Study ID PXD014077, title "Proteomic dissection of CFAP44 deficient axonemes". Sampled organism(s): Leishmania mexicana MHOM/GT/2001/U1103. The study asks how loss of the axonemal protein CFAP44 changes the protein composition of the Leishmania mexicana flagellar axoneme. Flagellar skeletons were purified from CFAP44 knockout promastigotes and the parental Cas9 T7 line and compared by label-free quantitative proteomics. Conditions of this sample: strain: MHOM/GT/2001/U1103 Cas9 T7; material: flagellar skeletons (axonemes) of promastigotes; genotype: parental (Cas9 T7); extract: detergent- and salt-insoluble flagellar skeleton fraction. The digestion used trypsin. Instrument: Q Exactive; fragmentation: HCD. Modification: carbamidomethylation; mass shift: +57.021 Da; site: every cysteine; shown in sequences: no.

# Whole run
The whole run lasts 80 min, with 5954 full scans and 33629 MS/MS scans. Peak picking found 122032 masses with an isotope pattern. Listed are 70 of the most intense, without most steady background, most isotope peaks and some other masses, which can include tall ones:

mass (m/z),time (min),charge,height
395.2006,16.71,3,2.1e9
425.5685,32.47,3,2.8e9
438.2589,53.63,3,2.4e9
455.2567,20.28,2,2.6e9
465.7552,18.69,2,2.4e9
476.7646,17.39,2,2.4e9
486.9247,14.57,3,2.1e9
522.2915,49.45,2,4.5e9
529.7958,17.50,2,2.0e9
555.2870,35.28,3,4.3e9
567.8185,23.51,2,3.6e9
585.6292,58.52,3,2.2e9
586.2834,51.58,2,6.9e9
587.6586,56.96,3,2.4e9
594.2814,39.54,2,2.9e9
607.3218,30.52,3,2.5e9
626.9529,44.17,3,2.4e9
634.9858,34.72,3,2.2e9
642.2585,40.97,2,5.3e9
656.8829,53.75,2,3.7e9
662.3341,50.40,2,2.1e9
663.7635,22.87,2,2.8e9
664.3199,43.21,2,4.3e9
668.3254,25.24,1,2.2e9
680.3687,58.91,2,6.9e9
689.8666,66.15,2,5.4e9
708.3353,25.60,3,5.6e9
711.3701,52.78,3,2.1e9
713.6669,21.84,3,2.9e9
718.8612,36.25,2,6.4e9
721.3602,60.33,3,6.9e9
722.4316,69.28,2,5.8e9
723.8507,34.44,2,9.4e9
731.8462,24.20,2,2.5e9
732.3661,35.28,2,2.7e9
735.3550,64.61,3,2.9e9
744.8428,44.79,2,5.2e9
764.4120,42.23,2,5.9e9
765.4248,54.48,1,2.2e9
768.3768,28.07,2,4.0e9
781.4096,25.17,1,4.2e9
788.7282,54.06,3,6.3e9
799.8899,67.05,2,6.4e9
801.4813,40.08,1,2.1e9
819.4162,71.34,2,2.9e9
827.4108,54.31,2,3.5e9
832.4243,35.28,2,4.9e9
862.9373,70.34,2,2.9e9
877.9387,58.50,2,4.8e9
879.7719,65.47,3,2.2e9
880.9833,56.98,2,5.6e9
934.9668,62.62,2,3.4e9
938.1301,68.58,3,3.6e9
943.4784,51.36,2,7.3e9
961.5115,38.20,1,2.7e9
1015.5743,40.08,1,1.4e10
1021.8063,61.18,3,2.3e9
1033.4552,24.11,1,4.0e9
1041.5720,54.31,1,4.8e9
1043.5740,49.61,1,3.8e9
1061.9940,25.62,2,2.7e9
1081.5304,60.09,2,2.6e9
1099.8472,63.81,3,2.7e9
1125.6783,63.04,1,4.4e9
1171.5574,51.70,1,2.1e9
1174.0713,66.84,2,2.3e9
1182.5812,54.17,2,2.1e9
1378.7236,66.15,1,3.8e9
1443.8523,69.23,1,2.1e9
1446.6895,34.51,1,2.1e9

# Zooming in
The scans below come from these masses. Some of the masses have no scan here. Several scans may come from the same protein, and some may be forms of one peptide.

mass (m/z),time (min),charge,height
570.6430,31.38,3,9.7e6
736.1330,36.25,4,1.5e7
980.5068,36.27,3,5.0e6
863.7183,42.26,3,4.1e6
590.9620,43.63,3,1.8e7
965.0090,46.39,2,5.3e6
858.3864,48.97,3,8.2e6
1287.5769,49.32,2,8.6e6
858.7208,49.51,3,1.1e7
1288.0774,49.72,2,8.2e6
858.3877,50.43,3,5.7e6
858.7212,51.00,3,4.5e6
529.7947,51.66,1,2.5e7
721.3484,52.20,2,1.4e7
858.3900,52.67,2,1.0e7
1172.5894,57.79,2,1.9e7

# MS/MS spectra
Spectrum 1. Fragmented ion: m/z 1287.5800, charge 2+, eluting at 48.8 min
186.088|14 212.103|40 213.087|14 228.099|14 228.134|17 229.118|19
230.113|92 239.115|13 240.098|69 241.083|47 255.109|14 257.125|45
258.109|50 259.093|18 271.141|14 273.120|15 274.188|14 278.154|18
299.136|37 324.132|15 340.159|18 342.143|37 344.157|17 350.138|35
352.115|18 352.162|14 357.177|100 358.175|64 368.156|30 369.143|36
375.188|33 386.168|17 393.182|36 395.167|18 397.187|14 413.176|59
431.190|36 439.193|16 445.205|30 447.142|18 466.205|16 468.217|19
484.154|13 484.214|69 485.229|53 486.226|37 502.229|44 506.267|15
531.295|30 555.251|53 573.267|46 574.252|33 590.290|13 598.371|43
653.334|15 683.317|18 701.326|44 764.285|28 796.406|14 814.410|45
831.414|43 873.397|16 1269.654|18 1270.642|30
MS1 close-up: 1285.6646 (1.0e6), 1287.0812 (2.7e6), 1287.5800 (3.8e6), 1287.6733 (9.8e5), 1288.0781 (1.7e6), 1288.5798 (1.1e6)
Rank 1: SGGASAAAQITSGSMNADYAASTQQEV with an M+1 precursor (high)
Fragment matches: {"375.188": "y_3+", "273.120": "b_4+", "431.190": "b_6+", "502.229": "b_7+", "573.267": "b_8+", "701.326": "b_9+", "814.410": "b_10+", "229.118": "y_2-H2O+", "357.177": "y_3-H2O+", "486.226": "y_4-NH3+", "255.109": "b_4-H2O+", "342.143": "b_5-H2O+", "413.176": "b_6-H2O+", "484.214": "b_7-H2O+", "555.251": "b_8-H2O+", "683.317": "b_9-H2O+", "796.406": "b_10-H2O+", "186.088": "internal-GGA", "212.103": "internal-ASA-H2O", "230.113": "internal-ASA", "271.141": "internal-AAQ", "350.138": "internal-ADY", "358.175": "internal-TQQ", "368.156": "internal-QQE-H2O", "386.168": "internal-QQE", "393.182": "internal-YAAS", "445.205": "internal-STQQ"}

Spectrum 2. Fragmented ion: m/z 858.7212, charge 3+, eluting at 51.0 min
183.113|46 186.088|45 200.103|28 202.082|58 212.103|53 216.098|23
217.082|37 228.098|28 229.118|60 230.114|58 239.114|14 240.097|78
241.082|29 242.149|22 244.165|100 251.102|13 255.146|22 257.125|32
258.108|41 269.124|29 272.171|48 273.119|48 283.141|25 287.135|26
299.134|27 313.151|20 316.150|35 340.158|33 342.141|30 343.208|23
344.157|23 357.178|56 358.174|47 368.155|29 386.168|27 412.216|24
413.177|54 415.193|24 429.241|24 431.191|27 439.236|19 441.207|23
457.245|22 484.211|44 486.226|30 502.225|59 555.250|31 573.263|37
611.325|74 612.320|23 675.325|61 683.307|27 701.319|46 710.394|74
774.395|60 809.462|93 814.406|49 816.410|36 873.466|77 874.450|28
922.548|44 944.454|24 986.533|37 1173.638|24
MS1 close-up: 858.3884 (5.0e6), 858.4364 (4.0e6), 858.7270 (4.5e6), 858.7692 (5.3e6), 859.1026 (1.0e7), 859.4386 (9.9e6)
Rank 1: SGGASAAAQITSGSMNADYAASTQQEV with an M+1 precursor (high)
Fragment matches: {"202.082": "b_3+", "273.119": "b_4+", "431.191": "b_6+", "502.225": "b_7+", "573.263": "b_8+", "701.319": "b_9+", "814.406": "b_10+", "229.118": "y_2-H2O+", "357.178": "y_3-H2O+", "342.141": "b_5-H2O+", "413.177": "b_6-H2O+", "484.211": "b_7-H2O+", "555.250": "b_8-H2O+", "683.307": "b_9-H2O+", "186.088": "internal-GGA", "212.103": "internal-ASA-H2O", "216.098": "internal-GAS", "230.114": "internal-ASA", "287.135": "internal-GASA", "340.158": "internal-TQQ-H2O", "358.174": "internal-TQQ", "368.155": "internal-QQE-H2O", "386.168": "internal-QQE"}

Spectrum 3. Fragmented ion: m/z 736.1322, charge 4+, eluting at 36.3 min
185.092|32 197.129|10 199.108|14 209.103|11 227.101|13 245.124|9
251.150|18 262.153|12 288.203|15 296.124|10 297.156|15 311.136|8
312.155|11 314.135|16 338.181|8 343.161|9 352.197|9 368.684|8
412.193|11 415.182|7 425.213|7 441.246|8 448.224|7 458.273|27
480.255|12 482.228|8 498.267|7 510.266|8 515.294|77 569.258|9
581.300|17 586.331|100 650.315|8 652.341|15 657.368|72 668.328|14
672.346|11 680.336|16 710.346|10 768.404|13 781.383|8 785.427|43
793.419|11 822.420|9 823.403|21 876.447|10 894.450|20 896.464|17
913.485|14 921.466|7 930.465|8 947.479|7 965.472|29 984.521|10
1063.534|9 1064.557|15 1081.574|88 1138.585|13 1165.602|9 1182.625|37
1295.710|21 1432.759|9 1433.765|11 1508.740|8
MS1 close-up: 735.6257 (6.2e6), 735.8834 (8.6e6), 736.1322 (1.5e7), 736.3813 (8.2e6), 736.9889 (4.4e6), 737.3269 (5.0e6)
Rank 1: SPETATVHAAPTGSSIHLTPAQQAAGPVSR with an M+2 precursor (very high)
Fragment matches: {"262.153": "y_2+", "458.273": "y_4+", "515.294": "y_5+", "586.331": "y_6+", "657.368": "y_7+", "785.427": "y_8+", "913.485": "y_9+", "984.521": "y_10+", "1081.574": "y_11+", "1182.625": "y_12+", "1295.710": "y_13+", "1432.759": "y_14+", "185.092": "b_2+", "314.135": "b_3+", "415.182": "b_4+", "823.403": "b_8+", "965.472": "b_10+", "245.124": "y_2-NH3+", "441.246": "y_4-NH3+", "498.267": "y_5-NH3+", "768.404": "y_8-NH3+", "896.464": "y_9-NH3+", "1064.557": "y_11-NH3+", "1165.602": "y_12-NH3+", "296.124": "b_3-H2O+", "569.258": "b_6-H2O+", "668.328": "b_7-H2O+", "197.129": "internal-PV", "199.108": "internal-PT", "209.103": "internal-HA", "227.101": "internal-PE", "251.150": "internal-IH", "297.156": "internal-PAQ", "338.181": "internal-TVH", "343.161": "internal-PTGS", "352.197": "internal-HLT", "425.213": "internal-SSIH", "1433.765": "y_14+ iso1"}

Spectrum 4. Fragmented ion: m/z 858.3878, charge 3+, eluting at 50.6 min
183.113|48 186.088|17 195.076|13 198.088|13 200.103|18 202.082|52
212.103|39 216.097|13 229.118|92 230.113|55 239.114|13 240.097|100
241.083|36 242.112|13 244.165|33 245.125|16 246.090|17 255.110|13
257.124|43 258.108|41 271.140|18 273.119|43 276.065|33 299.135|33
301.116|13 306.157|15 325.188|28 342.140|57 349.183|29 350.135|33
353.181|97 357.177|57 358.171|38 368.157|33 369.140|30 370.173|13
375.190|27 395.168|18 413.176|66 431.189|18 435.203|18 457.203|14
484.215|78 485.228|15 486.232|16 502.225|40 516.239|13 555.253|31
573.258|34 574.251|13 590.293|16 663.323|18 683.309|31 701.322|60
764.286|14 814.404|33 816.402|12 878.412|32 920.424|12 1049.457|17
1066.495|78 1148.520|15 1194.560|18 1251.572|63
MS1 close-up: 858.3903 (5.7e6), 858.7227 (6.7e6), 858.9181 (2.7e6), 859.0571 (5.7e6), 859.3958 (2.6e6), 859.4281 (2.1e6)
Rank 1: SGGASAAAQITSGSMNADYAASTQQEV (high)
Fragment matches: {"375.190": "y_3+", "202.082": "b_3+", "273.119": "b_4+", "431.189": "b_6+", "502.225": "b_7+", "573.258": "b_8+", "701.322": "b_9+", "814.404": "b_10+", "229.118": "y_2-H2O+", "357.177": "y_3-H2O+", "255.110": "b_4-H2O+", "342.140": "b_5-H2O+", "413.176": "b_6-H2O+", "484.215": "b_7-H2O+", "555.253": "b_8-H2O+", "683.309": "b_9-H2O+", "245.125": "a_4+", "186.088": "internal-GGA", "198.088": "internal-GAS-H2O", "212.103": "internal-ASA-H2O", "216.097": "internal-GAS", "230.113": "internal-ASA", "271.140": "internal-AAQ", "301.116": "internal-NAD", "350.135": "internal-ADY", "358.171": "internal-TQQ"}

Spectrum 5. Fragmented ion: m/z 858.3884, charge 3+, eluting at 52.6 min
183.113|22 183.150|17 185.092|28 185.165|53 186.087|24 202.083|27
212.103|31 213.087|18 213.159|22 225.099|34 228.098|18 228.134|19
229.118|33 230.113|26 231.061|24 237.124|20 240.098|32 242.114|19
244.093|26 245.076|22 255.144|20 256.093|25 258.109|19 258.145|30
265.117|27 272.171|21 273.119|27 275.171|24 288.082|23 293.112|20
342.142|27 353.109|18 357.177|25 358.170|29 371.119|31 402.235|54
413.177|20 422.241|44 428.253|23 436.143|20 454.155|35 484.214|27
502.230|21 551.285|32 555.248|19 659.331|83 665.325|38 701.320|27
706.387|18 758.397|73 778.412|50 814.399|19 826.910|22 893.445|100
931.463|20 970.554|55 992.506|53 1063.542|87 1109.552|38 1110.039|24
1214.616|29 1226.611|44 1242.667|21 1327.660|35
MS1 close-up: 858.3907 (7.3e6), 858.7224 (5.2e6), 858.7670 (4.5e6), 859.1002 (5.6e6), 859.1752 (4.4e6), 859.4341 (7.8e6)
The same precursor as scan 4, but 2 min later. Recurring here: that scan's b_3+, b_4+, b_7+, b_9+ and b_10+.
Rank 1: SGGASAAAQITSGSMNADYAASTQQEV (low)
Fragment matches: {"202.083": "b_3+", "273.119": "b_4+", "502.230": "b_7+", "701.320": "b_9+", "814.399": "b_10+", "229.118": "y_2-H2O+", "357.177": "y_3-H2O+", "342.142": "b_5-H2O+", "413.177": "b_6-H2O+", "484.214": "b_7-H2O+", "555.248": "b_8-H2O+"}

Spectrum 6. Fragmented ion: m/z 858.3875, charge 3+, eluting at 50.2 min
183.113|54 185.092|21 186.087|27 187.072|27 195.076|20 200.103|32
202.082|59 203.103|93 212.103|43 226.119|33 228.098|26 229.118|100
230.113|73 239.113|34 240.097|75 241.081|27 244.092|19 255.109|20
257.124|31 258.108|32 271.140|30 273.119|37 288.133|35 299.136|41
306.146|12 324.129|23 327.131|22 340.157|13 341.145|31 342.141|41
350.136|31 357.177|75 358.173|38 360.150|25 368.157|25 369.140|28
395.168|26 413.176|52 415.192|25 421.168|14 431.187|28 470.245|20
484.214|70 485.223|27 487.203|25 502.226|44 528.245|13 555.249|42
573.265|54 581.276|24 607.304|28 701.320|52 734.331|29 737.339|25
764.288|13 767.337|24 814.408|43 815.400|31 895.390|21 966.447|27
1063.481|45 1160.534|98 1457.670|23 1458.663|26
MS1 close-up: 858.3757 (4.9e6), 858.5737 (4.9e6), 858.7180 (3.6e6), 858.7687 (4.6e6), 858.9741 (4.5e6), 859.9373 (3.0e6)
The same precursor as scan 4 and at about the same time. The peaks in common include that scan's b_3+, b_4+, b_6+, b_7+, b_8+, b_9+ and b_10+.
Rank 1: SGGASAAAQITSGSMNADYAASTQQEV (high)
Fragment matches: {"202.082": "b_3+", "273.119": "b_4+", "360.150": "b_5+", "431.187": "b_6+", "502.226": "b_7+", "573.265": "b_8+", "701.320": "b_9+", "814.408": "b_10+", "229.118": "y_2-H2O+", "357.177": "y_3-H2O+", "815.400": "y_8-H2O+", "255.109": "b_4-H2O+", "342.141": "b_5-H2O+", "413.176": "b_6-H2O+", "484.214": "b_7-H2O+", "555.249": "b_8-H2O+", "186.087": "internal-GGA", "212.103": "internal-ASA-H2O", "230.113": "internal-ASA", "271.140": "internal-AAQ", "306.146": "internal-YAA", "350.136": "internal-ADY", "358.173": "internal-TQQ"}

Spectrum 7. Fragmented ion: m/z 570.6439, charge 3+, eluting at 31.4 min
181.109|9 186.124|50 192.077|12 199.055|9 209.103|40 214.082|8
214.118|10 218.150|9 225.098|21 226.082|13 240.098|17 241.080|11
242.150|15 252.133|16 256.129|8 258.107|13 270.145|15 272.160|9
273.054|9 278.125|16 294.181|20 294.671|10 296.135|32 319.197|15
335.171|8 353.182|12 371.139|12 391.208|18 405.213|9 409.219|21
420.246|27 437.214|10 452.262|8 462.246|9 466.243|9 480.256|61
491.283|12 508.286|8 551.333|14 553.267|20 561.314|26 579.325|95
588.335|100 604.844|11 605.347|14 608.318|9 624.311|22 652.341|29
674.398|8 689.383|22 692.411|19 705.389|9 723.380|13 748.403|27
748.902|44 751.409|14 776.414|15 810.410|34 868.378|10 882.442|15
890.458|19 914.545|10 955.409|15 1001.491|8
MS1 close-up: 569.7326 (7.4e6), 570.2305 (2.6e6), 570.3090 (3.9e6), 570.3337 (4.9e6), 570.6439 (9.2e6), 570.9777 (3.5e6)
Rank 1: unidentified

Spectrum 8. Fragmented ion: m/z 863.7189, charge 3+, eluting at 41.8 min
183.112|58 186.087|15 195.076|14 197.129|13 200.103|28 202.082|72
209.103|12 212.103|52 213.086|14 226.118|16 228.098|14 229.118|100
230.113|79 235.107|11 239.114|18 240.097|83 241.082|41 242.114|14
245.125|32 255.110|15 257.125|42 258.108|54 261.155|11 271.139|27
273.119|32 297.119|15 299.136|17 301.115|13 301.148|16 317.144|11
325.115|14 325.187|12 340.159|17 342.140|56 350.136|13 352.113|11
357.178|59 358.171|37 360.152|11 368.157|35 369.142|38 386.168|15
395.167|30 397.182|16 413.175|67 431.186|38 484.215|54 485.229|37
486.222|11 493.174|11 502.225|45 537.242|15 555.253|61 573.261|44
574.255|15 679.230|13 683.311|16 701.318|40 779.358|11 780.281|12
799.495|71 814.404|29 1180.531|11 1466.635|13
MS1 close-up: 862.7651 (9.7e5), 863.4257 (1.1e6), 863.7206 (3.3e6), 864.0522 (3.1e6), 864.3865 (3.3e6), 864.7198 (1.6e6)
Compared with scan 4, this peptide measures about 15.99 Da heavier. Shared peaks include that scan's b_3+, b_4+, b_6+, b_7+, b_8+, b_9+ and b_10+.
Rank 1: SGGASAAAQITSGSM(+15.99)NADYAASTQQEV (high)
Fragment matches: {"202.082": "b_3+", "273.119": "b_4+", "360.152": "b_5+", "431.186": "b_6+", "502.225": "b_7+", "573.261": "b_8+", "701.318": "b_9+", "814.404": "b_10+", "229.118": "y_2-H2O+", "357.178": "y_3-H2O+", "485.229": "y_4-H2O+", "486.222": "y_4-NH3+", "1466.635": "y_14-CH4SO+", "255.110": "b_4-H2O+", "342.140": "b_5-H2O+", "413.175": "b_6-H2O+", "484.215": "b_7-H2O+", "555.253": "b_8-H2O+", "683.311": "b_9-H2O+", "245.125": "a_4+", "186.087": "internal-NA", "200.103": "internal-AQ", "212.103": "internal-TQ-H2O", "230.113": "internal-TQ", "235.107": "internal-YA", "240.097": "internal-QE-H2O", "257.125": "internal-QQ", "258.108": "internal-QE", "271.139": "internal-AAQ", "299.136": "internal-STQ-H2O", "301.115": "internal-NAD", "301.148": "internal-ASAA", "317.144": "internal-STQ", "340.159": "internal-TQQ-H2O", "350.136": "internal-ADY", "358.171": "internal-TQQ", "368.157": "internal-QQE-H2O", "386.168": "internal-QQE"}

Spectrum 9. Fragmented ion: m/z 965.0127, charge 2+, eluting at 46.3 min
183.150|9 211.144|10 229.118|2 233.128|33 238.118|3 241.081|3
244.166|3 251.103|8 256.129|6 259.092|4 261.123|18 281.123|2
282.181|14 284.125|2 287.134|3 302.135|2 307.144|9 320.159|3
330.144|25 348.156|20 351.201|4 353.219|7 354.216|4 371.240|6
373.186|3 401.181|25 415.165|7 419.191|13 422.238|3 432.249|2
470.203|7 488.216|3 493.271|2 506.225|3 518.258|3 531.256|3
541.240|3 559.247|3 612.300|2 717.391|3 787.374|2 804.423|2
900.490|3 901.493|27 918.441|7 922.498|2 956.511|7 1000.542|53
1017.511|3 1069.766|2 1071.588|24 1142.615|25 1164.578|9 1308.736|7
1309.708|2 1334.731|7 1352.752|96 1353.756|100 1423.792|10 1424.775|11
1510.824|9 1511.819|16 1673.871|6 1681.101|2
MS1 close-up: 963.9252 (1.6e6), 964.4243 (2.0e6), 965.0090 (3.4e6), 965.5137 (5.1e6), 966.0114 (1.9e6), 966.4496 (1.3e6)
Rank 1: SAPYSAPLAAPVSSGTTPVR (very high)
Fragment matches: {"371.240": "y_3+", "717.391": "y_7+", "804.423": "y_8+", "1000.542": "y_10+", "1071.588": "y_11+", "1142.615": "y_12+", "1352.752": "y_14+", "1423.792": "y_15+", "1510.824": "y_16+", "256.129": "b_3+", "419.191": "b_4+", "506.225": "b_5+", "354.216": "y_3-NH3+", "1334.731": "y_14-H2O+", "238.118": "b_3-H2O+", "401.181": "b_4-H2O+", "488.216": "b_5-H2O+", "559.247": "b_6-H2O+", "183.150": "internal-PL-CO", "211.144": "internal-PL", "233.128": "internal-PY-CO", "251.103": "internal-YS", "261.123": "internal-PY", "282.181": "internal-APL", "330.144": "internal-PYS-H2O", "348.156": "internal-PYS", "353.219": "internal-APLA", "1353.756": "y_14+ iso1", "1511.819": "y_16+ iso1"}

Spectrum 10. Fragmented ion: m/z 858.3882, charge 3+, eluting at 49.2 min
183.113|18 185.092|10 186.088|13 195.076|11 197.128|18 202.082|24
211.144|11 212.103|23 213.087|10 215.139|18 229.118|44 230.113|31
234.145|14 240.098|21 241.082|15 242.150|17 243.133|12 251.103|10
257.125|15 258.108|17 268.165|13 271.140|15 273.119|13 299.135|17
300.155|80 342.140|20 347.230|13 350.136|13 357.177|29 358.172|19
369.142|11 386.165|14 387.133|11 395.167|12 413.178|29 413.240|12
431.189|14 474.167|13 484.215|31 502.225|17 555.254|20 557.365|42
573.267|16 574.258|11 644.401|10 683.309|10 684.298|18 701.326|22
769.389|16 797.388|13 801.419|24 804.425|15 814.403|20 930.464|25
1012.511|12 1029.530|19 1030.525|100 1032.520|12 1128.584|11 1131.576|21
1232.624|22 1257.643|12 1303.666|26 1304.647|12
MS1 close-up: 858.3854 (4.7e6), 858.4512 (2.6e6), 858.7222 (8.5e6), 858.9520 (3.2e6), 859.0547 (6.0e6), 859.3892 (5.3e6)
The same precursor as scan 4. Recurring here: that scan's b_3+, b_4+, b_6+, b_7+, b_8+, b_9+ and b_10+.
Rank 1: SGGASAAAQITSGSMNADYAASTQQEV (high)
Fragment matches: {"202.082": "b_3+", "273.119": "b_4+", "431.189": "b_6+", "502.225": "b_7+", "573.267": "b_8+", "701.326": "b_9+", "814.403": "b_10+", "229.118": "y_2-H2O+", "357.177": "y_3-H2O+", "342.140": "b_5-H2O+", "413.178": "b_6-H2O+", "484.215": "b_7-H2O+", "555.254": "b_8-H2O+", "683.309": "b_9-H2O+", "684.298": "b_9-NH3+", "186.088": "internal-GGA", "212.103": "internal-ASA-H2O", "230.113": "internal-ASA", "271.140": "internal-AAQ", "350.136": "internal-ADY", "358.172": "internal-TQQ", "386.165": "internal-QQE"}

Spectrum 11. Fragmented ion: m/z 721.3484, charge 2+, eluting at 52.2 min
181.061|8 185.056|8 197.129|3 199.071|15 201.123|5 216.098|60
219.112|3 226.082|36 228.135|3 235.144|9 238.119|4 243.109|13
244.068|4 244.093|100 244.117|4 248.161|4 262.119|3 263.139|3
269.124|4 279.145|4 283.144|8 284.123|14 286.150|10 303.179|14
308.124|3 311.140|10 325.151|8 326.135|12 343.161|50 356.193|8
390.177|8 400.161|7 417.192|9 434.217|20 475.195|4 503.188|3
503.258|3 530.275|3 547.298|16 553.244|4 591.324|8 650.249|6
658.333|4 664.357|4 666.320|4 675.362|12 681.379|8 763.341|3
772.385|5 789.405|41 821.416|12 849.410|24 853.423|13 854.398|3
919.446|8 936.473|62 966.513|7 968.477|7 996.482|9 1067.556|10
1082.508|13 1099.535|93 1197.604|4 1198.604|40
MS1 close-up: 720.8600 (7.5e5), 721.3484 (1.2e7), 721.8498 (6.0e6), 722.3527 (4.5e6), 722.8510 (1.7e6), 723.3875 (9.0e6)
Rank 1: NEVYFNQLMQR (very high)
Fragment matches: {"303.179": "y_2+", "434.217": "y_3+", "547.298": "y_4+", "675.362": "y_5+", "789.405": "y_6+", "936.473": "y_7+", "1099.535": "y_8+", "1198.604": "y_9+", "244.093": "b_2+", "343.161": "b_3+", "286.150": "y_2-NH3+", "417.192": "y_3-NH3+", "530.275": "y_4-NH3+", "658.333": "y_5-NH3+", "919.446": "y_7-NH3+", "1082.508": "y_8-NH3+", "226.082": "b_2-H2O+", "325.151": "b_3-H2O+", "326.135": "b_3-NH3+", "216.098": "a_2+", "235.144": "internal-VY-CO", "243.109": "internal-NQ", "262.119": "internal-FN", "263.139": "internal-VY", "283.144": "internal-YF-CO", "311.140": "internal-YF", "356.193": "internal-NQL", "390.177": "internal-FNQ", "503.258": "internal-FNQL", "553.244": "internal-YFNQ"}

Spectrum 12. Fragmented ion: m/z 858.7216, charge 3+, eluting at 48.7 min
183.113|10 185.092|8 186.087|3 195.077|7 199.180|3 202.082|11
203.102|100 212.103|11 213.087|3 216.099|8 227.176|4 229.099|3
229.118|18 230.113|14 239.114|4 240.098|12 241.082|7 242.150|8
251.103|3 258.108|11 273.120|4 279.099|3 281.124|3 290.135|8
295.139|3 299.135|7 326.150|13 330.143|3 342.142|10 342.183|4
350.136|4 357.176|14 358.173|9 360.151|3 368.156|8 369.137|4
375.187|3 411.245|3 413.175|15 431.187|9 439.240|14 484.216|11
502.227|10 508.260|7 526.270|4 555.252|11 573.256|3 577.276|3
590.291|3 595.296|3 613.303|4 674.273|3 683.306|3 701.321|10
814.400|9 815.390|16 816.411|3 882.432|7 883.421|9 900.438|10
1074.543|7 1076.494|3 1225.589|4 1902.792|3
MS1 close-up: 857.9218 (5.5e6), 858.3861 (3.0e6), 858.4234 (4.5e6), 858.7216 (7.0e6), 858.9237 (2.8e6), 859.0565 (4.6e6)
Rank 1: SGGASAAAQITSGSMNADYAASTQQEV with an M+1 precursor (high)
Fragment matches: {"375.187": "y_3+", "202.082": "b_3+", "273.120": "b_4+", "360.151": "b_5+", "431.187": "b_6+", "502.227": "b_7+", "573.256": "b_8+", "701.321": "b_9+", "814.400": "b_10+", "229.118": "y_2-H2O+", "357.176": "y_3-H2O+", "815.390": "y_8-H2O+", "342.142": "b_5-H2O+", "413.175": "b_6-H2O+", "484.216": "b_7-H2O+", "555.252": "b_8-H2O+", "683.306": "b_9-H2O+", "186.087": "internal-GGA", "212.103": "internal-ASA-H2O", "216.099": "internal-GAS", "230.113": "internal-ASA", "350.136": "internal-ADY", "358.173": "internal-TQQ"}

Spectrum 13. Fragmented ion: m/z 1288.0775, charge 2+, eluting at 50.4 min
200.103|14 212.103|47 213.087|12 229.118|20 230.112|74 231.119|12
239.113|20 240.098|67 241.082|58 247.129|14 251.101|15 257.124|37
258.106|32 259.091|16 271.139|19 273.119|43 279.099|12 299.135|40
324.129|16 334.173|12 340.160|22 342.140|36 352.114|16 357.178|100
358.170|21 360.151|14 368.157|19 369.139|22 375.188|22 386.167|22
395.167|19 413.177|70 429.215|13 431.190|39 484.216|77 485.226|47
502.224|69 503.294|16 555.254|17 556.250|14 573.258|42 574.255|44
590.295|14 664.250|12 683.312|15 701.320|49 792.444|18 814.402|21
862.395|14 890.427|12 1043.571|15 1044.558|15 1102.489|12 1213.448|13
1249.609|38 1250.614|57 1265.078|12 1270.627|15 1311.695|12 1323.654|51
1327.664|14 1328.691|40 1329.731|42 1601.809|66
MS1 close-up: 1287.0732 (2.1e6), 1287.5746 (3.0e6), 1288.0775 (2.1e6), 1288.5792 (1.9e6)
Rank 1: SGGASAAAQITSGSMNADYAASTQQEV with an M+2 precursor (high)
Fragment matches: {"247.129": "y_2+", "375.188": "y_3+", "273.119": "b_4+", "360.151": "b_5+", "431.190": "b_6+", "502.224": "b_7+", "573.258": "b_8+", "701.320": "b_9+", "814.402": "b_10+", "229.118": "y_2-H2O+", "357.178": "y_3-H2O+", "342.140": "b_5-H2O+", "413.177": "b_6-H2O+", "484.216": "b_7-H2O+", "555.254": "b_8-H2O+", "683.312": "b_9-H2O+", "212.103": "internal-ASA-H2O", "230.112": "internal-ASA", "271.139": "internal-AAQ", "340.160": "internal-TQQ-H2O", "358.170": "internal-TQQ", "368.157": "internal-QQE-H2O", "386.167": "internal-QQE"}

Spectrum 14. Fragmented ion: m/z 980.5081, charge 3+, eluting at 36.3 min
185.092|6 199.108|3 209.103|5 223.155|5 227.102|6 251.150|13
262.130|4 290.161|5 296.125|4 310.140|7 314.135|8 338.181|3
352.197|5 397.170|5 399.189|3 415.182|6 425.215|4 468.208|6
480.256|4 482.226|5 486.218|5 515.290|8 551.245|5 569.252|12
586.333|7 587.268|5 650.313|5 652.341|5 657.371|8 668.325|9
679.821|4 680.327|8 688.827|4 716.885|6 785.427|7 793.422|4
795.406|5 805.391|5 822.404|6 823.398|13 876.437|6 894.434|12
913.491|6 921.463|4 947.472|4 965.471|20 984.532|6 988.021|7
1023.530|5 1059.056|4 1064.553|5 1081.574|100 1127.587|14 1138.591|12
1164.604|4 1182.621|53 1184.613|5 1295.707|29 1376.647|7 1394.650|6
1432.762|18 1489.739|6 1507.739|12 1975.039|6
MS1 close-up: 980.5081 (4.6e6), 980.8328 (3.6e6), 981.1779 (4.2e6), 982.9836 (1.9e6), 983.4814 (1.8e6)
Rank 1: SPETATVHAAPTGSSIHLTPAQQAAGPVSR (very high)
Fragment matches: {"515.290": "y_5+", "586.333": "y_6+", "657.371": "y_7+", "785.427": "y_8+", "913.491": "y_9+", "984.532": "y_10+", "1081.574": "y_11+", "1182.621": "y_12+", "1295.707": "y_13+", "1432.762": "y_14+", "716.885": "y_14++", "1975.039": "y_20+", "988.021": "y_20++", "1023.530": "y_21++", "1059.056": "y_22++", "1127.587": "y_23++", "185.092": "b_2+", "314.135": "b_3+", "415.182": "b_4+", "486.218": "b_5+", "587.268": "b_6+", "823.398": "b_8+", "894.434": "b_9+", "965.471": "b_10+", "1394.650": "b_15+", "1507.739": "b_16+", "1064.553": "y_11-NH3+", "1164.604": "y_12-H2O+", "296.125": "b_3-H2O+", "397.170": "b_4-H2O+", "468.208": "b_5-H2O+", "569.252": "b_6-H2O+", "668.325": "b_7-H2O+", "805.391": "b_8-H2O+", "1376.647": "b_15-H2O+", "688.827": "b_15-H2O++", "1489.739": "b_16-H2O+", "199.108": "internal-PT", "209.103": "internal-HA", "223.155": "internal-IH-CO", "227.102": "internal-PE", "251.150": "internal-IH", "338.181": "internal-TVH", "352.197": "internal-HLT", "399.189": "internal-PETA", "425.215": "internal-SSIH"}

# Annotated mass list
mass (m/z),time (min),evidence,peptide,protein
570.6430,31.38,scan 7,unlabelled,-
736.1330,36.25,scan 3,SPETATVHAAPTGSSIHLTPAQQAAGPVSR with an M+2 precursor,SH3 domain protein-like protein (E9B141)
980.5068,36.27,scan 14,SPETATVHAAPTGSSIHLTPAQQAAGPVSR,SH3 domain protein-like protein (E9B141)
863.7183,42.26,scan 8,SGGASAAAQITSGSM(+15.99)NADYAASTQQEV,Paraflagellar rod protein 1D (E9ALP7)
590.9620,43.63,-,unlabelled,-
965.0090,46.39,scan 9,SAPYSAPLAAPVSSGTTPVR,SH3 domain protein-like protein (E9B141)
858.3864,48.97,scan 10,SGGASAAAQITSGSMNADYAASTQQEV,Paraflagellar rod protein 1D (E9ALP7)
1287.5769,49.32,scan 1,SGGASAAAQITSGSMNADYAASTQQEV with an M+1 precursor,Paraflagellar rod protein 1D (E9ALP7)
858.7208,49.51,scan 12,SGGASAAAQITSGSMNADYAASTQQEV with an M+1 precursor,Paraflagellar rod protein 1D (E9ALP7)
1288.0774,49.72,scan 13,SGGASAAAQITSGSMNADYAASTQQEV with an M+2 precursor,Paraflagellar rod protein 1D (E9ALP7)
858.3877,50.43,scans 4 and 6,SGGASAAAQITSGSMNADYAASTQQEV,Paraflagellar rod protein 1D (E9ALP7)
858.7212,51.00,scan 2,SGGASAAAQITSGSMNADYAASTQQEV with an M+1 precursor,Paraflagellar rod protein 1D (E9ALP7)
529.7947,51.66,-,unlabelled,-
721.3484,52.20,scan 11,NEVYFNQLMQR,SH3 domain protein-like protein (E9B141)
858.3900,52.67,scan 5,SGGASAAAQITSGSMNADYAASTQQEV (uncertain),"Paraflagellar rod protein 1D (E9ALP7), if the peptide is right"
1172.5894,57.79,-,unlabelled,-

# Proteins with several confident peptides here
- Scans 3, 9, 11 and 14: 3 peptides of SH3 domain protein-like protein (LMXM_29_2690, E9B141). These scans cover residues 134-163, 179-189 and 250-269 of its 294 residues.